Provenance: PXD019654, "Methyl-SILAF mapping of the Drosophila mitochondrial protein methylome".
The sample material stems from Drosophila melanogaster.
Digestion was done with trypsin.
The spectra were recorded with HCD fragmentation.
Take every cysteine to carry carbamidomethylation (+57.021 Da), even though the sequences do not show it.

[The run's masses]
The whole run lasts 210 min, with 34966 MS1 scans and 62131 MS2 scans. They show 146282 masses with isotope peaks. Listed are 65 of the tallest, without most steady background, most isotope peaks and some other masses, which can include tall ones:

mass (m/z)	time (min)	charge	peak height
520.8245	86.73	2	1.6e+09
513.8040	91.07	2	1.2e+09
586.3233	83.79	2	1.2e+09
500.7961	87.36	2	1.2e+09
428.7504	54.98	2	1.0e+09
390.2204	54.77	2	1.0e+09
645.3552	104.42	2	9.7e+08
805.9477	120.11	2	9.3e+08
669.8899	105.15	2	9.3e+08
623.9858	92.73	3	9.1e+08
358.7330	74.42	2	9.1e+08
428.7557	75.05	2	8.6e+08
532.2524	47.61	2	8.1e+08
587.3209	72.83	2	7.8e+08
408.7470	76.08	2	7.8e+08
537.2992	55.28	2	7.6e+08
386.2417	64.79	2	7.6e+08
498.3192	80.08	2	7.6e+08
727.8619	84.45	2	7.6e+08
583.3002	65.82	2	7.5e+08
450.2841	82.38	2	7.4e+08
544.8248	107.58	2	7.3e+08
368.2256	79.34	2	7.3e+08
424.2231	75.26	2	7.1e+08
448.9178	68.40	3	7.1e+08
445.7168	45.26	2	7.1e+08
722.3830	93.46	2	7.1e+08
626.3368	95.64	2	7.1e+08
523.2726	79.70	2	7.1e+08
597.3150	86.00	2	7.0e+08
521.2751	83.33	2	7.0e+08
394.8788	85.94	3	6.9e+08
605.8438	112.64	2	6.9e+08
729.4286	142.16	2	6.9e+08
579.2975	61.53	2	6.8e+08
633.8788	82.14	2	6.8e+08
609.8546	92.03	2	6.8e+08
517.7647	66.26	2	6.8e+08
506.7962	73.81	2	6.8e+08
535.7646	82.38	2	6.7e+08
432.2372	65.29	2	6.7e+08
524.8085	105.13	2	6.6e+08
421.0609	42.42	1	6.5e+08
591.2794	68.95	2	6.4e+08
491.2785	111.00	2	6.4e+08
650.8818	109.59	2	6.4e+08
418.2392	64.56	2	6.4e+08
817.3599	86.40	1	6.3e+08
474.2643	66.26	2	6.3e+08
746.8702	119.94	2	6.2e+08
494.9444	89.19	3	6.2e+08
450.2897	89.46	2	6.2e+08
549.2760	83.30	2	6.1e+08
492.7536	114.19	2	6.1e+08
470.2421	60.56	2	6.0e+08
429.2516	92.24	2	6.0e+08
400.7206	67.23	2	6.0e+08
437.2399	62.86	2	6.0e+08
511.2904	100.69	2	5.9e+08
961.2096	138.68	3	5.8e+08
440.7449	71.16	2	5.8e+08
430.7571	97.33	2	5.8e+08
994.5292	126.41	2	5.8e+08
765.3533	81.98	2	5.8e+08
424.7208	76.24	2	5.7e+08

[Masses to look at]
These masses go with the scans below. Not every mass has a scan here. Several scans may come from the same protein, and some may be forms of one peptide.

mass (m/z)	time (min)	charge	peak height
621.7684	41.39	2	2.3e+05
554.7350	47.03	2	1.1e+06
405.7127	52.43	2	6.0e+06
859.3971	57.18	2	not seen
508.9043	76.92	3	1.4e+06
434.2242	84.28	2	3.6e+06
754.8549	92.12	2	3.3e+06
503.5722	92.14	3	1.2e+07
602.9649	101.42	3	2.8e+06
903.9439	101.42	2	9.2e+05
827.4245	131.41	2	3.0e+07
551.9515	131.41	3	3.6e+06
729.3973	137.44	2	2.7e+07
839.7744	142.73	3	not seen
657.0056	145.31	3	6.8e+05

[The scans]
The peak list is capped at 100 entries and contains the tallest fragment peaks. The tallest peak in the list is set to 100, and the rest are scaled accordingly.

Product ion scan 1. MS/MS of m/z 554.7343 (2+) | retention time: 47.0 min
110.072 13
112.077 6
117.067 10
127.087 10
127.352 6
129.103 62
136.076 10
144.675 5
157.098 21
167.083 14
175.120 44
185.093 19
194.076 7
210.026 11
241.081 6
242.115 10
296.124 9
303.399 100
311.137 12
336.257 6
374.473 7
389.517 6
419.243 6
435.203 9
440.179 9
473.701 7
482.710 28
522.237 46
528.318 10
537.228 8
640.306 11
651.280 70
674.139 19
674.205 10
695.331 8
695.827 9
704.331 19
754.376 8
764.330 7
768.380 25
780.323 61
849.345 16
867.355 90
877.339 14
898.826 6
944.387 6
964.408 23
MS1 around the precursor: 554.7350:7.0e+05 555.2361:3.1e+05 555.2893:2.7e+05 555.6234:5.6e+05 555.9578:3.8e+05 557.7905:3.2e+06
Best candidate: SGPSEESMER [confident, 99%]
Interpreted peaks:
a2+	117.07
internal-PS-CO	157.10
internal-PS-H2O	167.08
y1+	175.12
internal-PS	185.09
b3+	242.12
b4-H2O+	311.14
y3+	435.20
b5-H2O+	440.18
y8-H2O++	473.70
y8++	482.71
y4+	522.24
y5+	651.28
y6+	780.32
y7-H2O+	849.35
y7+	867.36
y8+	964.41

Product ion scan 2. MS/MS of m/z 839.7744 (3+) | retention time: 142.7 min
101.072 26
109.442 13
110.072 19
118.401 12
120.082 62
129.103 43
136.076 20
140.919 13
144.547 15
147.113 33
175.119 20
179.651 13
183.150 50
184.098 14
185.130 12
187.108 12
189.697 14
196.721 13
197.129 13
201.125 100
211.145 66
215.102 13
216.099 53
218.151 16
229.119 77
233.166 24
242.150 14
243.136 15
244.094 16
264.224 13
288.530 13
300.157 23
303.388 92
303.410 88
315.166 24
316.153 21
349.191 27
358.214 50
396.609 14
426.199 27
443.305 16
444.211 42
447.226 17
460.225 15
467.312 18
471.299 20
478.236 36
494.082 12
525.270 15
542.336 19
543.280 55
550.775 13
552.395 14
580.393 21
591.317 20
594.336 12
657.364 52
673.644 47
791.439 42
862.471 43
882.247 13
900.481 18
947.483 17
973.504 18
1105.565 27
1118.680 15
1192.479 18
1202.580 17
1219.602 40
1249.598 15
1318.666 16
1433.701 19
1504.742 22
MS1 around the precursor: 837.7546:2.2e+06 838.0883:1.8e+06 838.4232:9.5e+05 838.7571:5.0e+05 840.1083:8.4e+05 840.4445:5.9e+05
Best candidate: DLSQVPIFIADVNDQASLLEMAK [confident, 99%]
Interpreted peaks:
Q immonium	101.07
F immonium	120.08
y1-H2O+	129.10
y1+	147.11
internal-PI-CO	183.15
internal-IA	185.13
internal-DV-CO	187.11
internal-VP	197.13
a2+	201.13
internal-PI	211.15
internal-DV	215.10
internal-SQ	216.10
y2+	218.15
b2+	229.12
internal-LE	243.14
internal-DQ	244.09
internal-IAD	300.16
internal-SQV	315.17
b3+	316.15
y3+	349.19
internal-PIF	358.21
b4-H2O+	426.20
b4+	444.21
internal-FIAD	447.23
y4-H2O+	460.23
internal-PIFI	471.30
y4+	478.24
b5-H2O+	525.27
internal-PIFIA	542.34
b5+	543.28
y5+	591.32
internal-PIFIAD	657.36
y7+	791.44
y8+	862.47
b8+	900.48
y9-NH3+	973.50
y10+	1105.57
y11-NH3+	1202.58
y11+	1219.60
y12+	1318.67
y13+	1433.70
y14+	1504.74

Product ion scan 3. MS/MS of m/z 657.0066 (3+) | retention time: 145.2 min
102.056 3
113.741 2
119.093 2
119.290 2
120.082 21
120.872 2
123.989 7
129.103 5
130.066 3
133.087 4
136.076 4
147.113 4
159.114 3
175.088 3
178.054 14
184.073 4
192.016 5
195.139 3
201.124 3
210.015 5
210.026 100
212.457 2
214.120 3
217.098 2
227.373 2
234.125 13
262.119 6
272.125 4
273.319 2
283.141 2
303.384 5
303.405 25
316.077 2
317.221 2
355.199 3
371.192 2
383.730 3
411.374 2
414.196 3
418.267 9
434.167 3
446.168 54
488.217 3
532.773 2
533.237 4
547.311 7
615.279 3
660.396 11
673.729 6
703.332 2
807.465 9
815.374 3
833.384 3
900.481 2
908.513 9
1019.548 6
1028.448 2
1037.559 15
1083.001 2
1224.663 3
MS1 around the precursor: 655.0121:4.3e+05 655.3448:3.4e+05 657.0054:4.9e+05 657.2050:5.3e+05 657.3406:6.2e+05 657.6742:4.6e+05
Best candidate: NFDGVVNSVETFLETGIK [confident, 99%]
Interpreted peaks:
E immonium	102.06
F immonium	120.08
y1-H2O+	129.10
y1+	147.11
y3++	159.11
y4-NH3++	201.12
a2+	234.13
b2+	262.12
internal-DGV	272.13
y3+	317.22
internal-DGVV	371.19
y4+	418.27
b4+	434.17
b5+	533.24
y5+	547.31
b6-NH3+	615.28
y6+	660.40
y7+	807.47
b8-H2O+	815.37
b8+	833.38
y8+	908.51
y9-H2O+	1019.55
y9+	1037.56

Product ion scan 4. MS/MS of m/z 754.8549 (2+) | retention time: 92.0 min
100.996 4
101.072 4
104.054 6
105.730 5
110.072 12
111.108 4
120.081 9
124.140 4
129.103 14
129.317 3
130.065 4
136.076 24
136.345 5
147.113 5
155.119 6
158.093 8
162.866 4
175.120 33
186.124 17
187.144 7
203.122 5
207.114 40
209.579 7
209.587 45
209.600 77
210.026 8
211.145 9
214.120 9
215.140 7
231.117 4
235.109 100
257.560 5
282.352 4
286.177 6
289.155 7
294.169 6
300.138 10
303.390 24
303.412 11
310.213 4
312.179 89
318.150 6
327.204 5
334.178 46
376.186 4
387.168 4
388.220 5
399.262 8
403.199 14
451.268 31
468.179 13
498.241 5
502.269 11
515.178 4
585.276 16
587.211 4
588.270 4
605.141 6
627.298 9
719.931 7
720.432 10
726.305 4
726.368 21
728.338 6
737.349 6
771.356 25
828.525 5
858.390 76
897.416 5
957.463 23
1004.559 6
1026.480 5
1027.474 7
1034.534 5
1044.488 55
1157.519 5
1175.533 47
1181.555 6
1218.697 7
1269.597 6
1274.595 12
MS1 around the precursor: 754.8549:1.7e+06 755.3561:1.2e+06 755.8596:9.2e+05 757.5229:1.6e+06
Best candidate: AYVMSVSWSADHR [confident, 99%]
Interpreted peaks:
M immonium	104.05
H immonium	110.07
Y immonium	136.08
y1-NH3+	158.09
y1+	175.12
internal-VM-CO	203.12
a2+	207.11
internal-VM	231.12
b2+	235.11
y2-H2O+	294.17
internal-VMS-H2O	300.14
y2+	312.18
internal-VMS	318.15
b3+	334.18
y4+	498.24
y5+	585.28
y10++	588.27
y6+	771.36
y7+	858.39
y8+	957.46
y9-H2O+	1026.48
y9+	1044.49
y10-H2O+	1157.52
y10+	1175.53
y11+	1274.60

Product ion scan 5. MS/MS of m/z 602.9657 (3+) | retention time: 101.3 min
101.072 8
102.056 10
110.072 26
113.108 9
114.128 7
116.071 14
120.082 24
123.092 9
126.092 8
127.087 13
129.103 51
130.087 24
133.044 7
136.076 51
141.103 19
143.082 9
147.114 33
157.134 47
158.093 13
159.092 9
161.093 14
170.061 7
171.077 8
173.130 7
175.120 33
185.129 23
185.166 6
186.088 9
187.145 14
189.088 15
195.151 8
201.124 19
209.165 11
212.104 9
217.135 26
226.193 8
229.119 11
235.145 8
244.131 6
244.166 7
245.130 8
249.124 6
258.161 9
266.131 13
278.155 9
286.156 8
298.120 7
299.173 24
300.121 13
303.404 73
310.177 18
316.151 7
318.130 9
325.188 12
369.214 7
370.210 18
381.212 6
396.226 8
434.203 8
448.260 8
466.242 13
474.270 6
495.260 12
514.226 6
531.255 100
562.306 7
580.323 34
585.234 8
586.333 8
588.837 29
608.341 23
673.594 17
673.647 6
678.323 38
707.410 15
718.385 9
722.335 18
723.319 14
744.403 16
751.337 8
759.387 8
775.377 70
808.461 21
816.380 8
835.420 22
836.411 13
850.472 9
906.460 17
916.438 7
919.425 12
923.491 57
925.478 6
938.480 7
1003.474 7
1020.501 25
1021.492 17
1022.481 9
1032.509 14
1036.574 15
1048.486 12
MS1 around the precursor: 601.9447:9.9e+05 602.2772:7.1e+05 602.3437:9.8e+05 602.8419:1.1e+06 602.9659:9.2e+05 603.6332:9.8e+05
Best candidate: STEVDKVCLPFPGSDR [confident, 99%]
Interpreted peaks:
E immonium	102.06
F immonium	120.08
C(cam) immonium	133.04
y1-NH3+	158.09
a2+	161.09
b2-H2O+	171.08
y1+	175.12
b2+	189.09
y5++	266.13
b3-H2O+	300.12
b3+	318.13
y4+	434.20
y5-NH3+	514.23
y5+	531.26
y6+	678.32
b7+	759.39
y7+	775.38
b8+	919.43
b9+	1032.51
y9+	1048.49

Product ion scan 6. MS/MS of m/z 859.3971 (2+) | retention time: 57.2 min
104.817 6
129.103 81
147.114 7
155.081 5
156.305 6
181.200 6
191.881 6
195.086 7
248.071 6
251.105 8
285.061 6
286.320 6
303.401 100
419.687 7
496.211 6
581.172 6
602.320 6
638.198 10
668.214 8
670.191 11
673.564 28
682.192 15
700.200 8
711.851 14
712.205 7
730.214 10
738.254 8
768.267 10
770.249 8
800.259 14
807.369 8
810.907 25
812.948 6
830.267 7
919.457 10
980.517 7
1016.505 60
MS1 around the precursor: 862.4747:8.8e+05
Best candidate: unassigned

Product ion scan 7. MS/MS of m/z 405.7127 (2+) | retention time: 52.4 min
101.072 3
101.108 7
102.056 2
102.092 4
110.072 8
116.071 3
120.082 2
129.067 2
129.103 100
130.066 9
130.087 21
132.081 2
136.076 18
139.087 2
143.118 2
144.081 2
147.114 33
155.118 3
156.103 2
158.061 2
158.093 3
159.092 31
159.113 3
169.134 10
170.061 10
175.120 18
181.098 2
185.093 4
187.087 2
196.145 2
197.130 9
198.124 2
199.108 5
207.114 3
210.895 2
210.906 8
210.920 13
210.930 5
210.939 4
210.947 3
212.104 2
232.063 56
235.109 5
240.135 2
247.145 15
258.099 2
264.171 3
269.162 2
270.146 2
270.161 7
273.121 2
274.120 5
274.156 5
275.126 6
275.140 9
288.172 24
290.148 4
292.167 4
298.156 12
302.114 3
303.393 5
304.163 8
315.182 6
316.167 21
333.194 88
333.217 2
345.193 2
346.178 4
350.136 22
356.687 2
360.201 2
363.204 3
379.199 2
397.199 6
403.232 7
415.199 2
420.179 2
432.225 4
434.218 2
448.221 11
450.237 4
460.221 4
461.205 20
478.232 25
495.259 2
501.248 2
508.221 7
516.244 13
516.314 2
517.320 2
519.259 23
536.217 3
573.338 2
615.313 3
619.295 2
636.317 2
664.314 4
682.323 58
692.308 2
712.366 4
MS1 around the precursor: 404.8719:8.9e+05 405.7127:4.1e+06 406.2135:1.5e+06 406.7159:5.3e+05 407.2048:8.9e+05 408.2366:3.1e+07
Best candidate: no peptide assigned

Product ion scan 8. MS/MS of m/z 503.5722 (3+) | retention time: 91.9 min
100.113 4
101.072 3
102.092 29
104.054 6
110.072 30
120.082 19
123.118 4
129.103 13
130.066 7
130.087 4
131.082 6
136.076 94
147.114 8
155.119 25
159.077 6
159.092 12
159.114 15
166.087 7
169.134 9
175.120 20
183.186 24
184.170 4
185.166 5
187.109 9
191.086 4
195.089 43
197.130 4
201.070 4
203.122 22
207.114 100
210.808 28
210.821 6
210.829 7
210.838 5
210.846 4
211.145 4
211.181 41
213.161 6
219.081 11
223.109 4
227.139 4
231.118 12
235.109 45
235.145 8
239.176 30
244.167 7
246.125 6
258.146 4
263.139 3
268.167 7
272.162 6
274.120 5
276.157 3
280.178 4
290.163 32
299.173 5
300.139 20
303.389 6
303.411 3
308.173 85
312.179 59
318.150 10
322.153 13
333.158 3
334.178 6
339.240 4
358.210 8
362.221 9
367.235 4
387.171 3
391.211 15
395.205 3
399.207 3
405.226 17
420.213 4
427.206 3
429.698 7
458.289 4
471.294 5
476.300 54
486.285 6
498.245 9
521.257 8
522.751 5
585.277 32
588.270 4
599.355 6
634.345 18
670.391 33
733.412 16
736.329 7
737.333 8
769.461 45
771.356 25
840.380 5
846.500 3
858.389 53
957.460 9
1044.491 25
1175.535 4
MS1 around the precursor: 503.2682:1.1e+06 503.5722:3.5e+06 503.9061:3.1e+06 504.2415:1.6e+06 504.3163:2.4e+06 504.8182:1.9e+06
The same neutral mass as scan 4, at another charge and at about the same time. Recurring here: that scan's y4+, y5+, y6+, y7+, y8+, y9+, y10+ and y10++.
Best candidate: AYVMSVSWSADHR [confident, 99%]
Interpreted peaks:
M immonium	104.05
H immonium	110.07
Y immonium	136.08
W immonium	159.09
y1+	175.12
a2+	207.11
b2+	235.11
internal-VMS-H2O	300.14
y2+	312.18
internal-VMS	318.15
b3+	334.18
y3+	427.21
y7++	429.70
y4+	498.25
y9++	522.75
y5+	585.28
y10++	588.27
y6+	771.36
y7-H2O+	840.38
y7+	858.39
y8+	957.46
y9+	1044.49
y10+	1175.54

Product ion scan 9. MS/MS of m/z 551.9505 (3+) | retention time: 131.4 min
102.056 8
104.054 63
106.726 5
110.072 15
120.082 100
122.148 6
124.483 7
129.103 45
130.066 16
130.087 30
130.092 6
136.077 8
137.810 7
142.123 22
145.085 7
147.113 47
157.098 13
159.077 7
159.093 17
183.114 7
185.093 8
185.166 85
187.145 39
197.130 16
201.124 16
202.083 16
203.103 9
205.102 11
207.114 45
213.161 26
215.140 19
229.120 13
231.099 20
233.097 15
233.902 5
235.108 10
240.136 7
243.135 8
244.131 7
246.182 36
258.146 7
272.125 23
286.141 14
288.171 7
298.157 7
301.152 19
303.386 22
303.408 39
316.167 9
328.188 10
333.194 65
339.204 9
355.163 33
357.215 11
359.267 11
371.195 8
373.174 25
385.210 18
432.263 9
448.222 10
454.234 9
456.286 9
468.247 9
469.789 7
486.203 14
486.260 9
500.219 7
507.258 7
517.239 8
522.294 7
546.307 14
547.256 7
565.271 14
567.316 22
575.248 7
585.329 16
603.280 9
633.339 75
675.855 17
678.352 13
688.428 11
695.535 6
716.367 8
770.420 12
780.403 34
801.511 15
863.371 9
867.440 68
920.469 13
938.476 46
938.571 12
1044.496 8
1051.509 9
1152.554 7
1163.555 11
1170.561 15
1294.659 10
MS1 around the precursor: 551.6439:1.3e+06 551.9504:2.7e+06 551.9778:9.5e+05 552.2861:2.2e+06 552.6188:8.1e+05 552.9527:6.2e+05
Best candidate: VIDGVTMASFSNVWK [confident, 99%]
Interpreted peaks:
M immonium	104.05
F immonium	120.08
y1-H2O+	129.10
y1-NH3+	130.09
y1+	147.11
internal-GV	157.10
internal-AS	159.08
W immonium	159.09
internal-VT-H2O	183.11
a2+	185.17
internal-VT	201.12
internal-SN	202.08
internal-TM-CO	205.10
internal-SF-CO	207.11
b2+	213.16
internal-ID	229.12
internal-TM	233.10
internal-SF	235.11
internal-GVT-H2O	240.14
internal-GVT	258.15
internal-DGV	272.13
internal-IDG	286.14
internal-SNV	301.15
y2-NH3+	316.17
b3+	328.19
y2+	333.19
a4+	357.22
internal-DGVT	373.17
b4+	385.21
y3+	432.26
internal-FSNV	448.22
y4+	546.31
b6-H2O+	567.32
b6+	585.33
y5+	633.34
b7+	716.37
y6+	780.40
y7+	867.44
y8-H2O+	920.47
y8+	938.48
y9-H2O+	1051.51
y10-H2O+	1152.55
y10+	1170.56
Probable second peptide in the scan: ITELEEHIESLIVK/3 at m/z 551.64, with b2+ 215.14, y2+ 246.18, y3+ 359.27, y6+ 688.43, y7+ 801.51, y8+ 938.57, b11+ 1294.66

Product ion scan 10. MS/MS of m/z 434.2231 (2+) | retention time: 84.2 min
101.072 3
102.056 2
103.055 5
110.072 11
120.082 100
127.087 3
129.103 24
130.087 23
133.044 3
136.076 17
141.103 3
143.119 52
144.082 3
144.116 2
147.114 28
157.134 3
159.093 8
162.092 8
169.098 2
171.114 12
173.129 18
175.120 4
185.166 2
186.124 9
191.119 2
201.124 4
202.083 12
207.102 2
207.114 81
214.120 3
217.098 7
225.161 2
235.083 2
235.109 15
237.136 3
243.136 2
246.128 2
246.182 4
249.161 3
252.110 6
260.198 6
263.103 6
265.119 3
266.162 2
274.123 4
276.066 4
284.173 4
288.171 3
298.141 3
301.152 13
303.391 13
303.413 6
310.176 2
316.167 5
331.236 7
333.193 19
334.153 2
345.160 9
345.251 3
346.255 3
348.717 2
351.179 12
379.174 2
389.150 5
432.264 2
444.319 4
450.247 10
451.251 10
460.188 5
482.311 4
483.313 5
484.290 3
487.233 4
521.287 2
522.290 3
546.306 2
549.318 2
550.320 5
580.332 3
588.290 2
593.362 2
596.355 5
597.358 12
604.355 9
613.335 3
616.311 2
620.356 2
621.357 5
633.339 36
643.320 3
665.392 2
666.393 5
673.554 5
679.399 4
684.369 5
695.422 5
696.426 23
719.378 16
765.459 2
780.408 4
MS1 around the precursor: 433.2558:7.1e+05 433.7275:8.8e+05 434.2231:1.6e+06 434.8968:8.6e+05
Compared with scan 9, the neutral mass is about 786.40 Da lighter. Shared peaks include that scan's y1+, y2+, y3+, y4+, y5+ and y6+.
Best candidate: SFSNVWK [confident, 99%]
Interpreted peaks:
F immonium	120.08
y1-H2O+	129.10
y1-NH3+	130.09
y1+	147.11
W immonium	159.09
a2+	207.11
b2-H2O+	217.10
b2+	235.11
internal-SNV	301.15
y2-NH3+	316.17
y2+	333.19
y3+	432.26
internal-SNVW	487.23
y4+	546.31
y5-NH3+	616.31
y5+	633.34
y6+	780.41

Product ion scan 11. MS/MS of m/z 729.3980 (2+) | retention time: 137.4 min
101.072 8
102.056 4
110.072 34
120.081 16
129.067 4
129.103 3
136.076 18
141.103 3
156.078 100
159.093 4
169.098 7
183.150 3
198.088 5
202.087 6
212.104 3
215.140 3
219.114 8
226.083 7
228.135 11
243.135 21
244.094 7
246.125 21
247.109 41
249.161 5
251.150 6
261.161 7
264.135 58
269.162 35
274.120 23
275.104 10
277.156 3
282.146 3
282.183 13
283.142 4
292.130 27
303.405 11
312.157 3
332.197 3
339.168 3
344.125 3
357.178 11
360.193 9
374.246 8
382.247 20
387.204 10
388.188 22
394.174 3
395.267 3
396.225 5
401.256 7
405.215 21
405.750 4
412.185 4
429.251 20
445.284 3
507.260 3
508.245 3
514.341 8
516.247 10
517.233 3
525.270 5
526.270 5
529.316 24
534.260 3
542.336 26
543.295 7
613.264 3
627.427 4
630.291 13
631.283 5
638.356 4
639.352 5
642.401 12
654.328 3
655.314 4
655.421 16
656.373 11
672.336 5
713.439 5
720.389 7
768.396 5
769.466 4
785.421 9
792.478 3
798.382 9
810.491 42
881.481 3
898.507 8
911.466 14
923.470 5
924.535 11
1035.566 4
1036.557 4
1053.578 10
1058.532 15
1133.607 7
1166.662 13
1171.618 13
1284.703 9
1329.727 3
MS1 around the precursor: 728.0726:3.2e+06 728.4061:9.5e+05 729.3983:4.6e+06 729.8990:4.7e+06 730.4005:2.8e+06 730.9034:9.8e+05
Best candidate: QYLENPALFLLH [confident, 99%]
Interpreted peaks:
a1+	101.07
E immonium	102.06
H immonium	110.07
F immonium	120.08
Y immonium	136.08
internal-PA-CO	141.10
y1+	156.08
internal-PA	169.10
internal-NP	212.10
internal-LE-CO	215.14
internal-EN-H2O	226.08
internal-LE	243.14
internal-EN	244.09
internal-YL-CO	249.16
y2-H2O+	251.15
internal-LF	261.16
a2+	264.14
y2+	269.16
b2-H2O+	274.12
b2-NH3+	275.10
internal-YL	277.16
internal-PAL	282.18
internal-NPA	283.14
b2+	292.13
internal-ALF	332.20
internal-LEN-H2O	339.17
internal-LEN	357.18
internal-LFL	374.25
y3+	382.25
b3-H2O+	387.20
b3-NH3+	388.19
internal-NPAL	396.23
b3+	405.22
y7++	405.75
internal-ENPA	412.19
internal-PALF	429.25
internal-ALFL	445.28
b4-H2O+	516.25
b4-NH3+	517.23
y4+	529.32
b4+	534.26
internal-PALFL	542.34
b5-H2O+	630.29
y5+	642.40
internal-PALFLL	655.42
y6+	713.44
prec-H2O++	720.39
b7-H2O+	798.38
y7+	810.49
b8-H2O+	911.47
y8+	924.54
y9-H2O+	1035.57
y9-NH3+	1036.56
y9+	1053.58
b9-H2O+	1058.53
y10+	1166.66
b10-H2O+	1171.62
b11-H2O+	1284.70
y11+	1329.73

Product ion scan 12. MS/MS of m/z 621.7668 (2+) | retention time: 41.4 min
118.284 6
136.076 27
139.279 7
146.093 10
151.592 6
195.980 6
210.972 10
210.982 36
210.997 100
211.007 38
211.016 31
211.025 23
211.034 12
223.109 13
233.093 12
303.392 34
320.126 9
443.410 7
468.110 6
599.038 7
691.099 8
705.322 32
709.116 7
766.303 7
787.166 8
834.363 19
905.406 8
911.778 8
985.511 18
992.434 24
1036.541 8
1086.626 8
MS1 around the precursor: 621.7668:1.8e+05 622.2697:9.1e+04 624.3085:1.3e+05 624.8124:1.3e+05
Best candidate: YSSAEGSAEEGR [probable, 90%]
Interpreted peaks:
Y immonium	136.08
a2+	223.11
b2-H2O+	233.09
b3-H2O+	320.13
y7+	705.32
y8+	834.36
y9+	905.41
y10+	992.43

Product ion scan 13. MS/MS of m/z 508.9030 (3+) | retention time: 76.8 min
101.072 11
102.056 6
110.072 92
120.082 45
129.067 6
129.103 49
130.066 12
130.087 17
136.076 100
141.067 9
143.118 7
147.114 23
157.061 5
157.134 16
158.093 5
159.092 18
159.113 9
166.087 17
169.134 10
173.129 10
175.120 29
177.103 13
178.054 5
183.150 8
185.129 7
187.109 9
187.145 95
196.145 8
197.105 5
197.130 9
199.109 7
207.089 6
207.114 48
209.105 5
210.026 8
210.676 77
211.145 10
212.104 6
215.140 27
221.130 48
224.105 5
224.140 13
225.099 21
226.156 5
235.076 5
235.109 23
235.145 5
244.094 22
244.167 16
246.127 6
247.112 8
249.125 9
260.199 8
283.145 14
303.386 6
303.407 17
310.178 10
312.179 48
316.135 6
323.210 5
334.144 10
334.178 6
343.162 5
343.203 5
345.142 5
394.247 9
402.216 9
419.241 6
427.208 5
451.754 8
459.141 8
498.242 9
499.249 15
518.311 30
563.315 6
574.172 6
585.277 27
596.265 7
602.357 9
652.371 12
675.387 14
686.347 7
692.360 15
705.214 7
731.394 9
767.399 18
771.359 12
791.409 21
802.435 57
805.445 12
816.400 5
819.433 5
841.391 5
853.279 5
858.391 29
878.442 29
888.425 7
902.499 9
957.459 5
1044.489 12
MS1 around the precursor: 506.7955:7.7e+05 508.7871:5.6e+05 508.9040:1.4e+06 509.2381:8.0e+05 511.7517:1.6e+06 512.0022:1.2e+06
Compared with scan 4, the neutral mass is about 15.99 Da heavier. The peaks in common include that scan's y1+, y2+, y4+, y5+, y6+, y7+, y8+ and y9+. Moved by the same mass, divided by the ion's charge: scan 4's y10++ to 596.27.
Best candidate: AYVM(ox)SVSWSADHR [confident, 99%]
Interpreted peaks:
H immonium	110.07
Y immonium	136.08
y1-NH3+	158.09
W immonium	159.09
y1+	175.12
a2+	207.11
b2+	235.11
y2+	312.18
internal-VM(ox)S-H2O	316.14
internal-VM(ox)S	334.14
b3+	334.18
y3+	427.21
y4+	498.24
y5+	585.28
y10++	596.27
y6+	771.36
y7+	858.39
y8+	957.46
y9+	1044.49

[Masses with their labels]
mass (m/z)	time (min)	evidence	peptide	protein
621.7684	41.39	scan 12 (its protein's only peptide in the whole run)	YSSAEGSAEEGR	raptor-RA (rests on one peptide)
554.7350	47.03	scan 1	SGPSEESMER	Sccpdh1
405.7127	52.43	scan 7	no label	-
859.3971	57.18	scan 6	no label	-
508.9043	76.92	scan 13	AYVM(ox)SVSWSADHR	Dbct
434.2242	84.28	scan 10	SFSNVWK	Dbct
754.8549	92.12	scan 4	AYVMSVSWSADHR	Dbct
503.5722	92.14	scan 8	AYVMSVSWSADHR	Dbct
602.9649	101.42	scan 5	STEVDKVCLPFPGSDR	Sccpdh1
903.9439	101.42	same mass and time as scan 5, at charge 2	STEVDKVCLPFPGSDR	Sccpdh1
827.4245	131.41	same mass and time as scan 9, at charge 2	VIDGVTMASFSNVWK	Dbct
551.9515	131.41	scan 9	VIDGVTMASFSNVWK	Dbct
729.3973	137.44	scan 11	QYLENPALFLLH	Dbct
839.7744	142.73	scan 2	DLSQVPIFIADVNDQASLLEMAK	Sccpdh1
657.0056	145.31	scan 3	NFDGVVNSVETFLETGIK	Sccpdh1

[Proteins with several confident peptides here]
- Scans 1, 2, 3 and 5: 4 peptides of AT14148p (Sccpdh1, Q9VN86). These scans cover residues 58-80, 159-176, 233-248 and 319-328 of its 430 residues.
- Scans 4, 8, 9, 10, 11 and 13: 4 peptides of Dihydrolipoamide acetyltransferase component of pyruvate dehydrogenase complex (Dbct, Q9VXY3). These scans cover residues 423-462 of its 462 residues.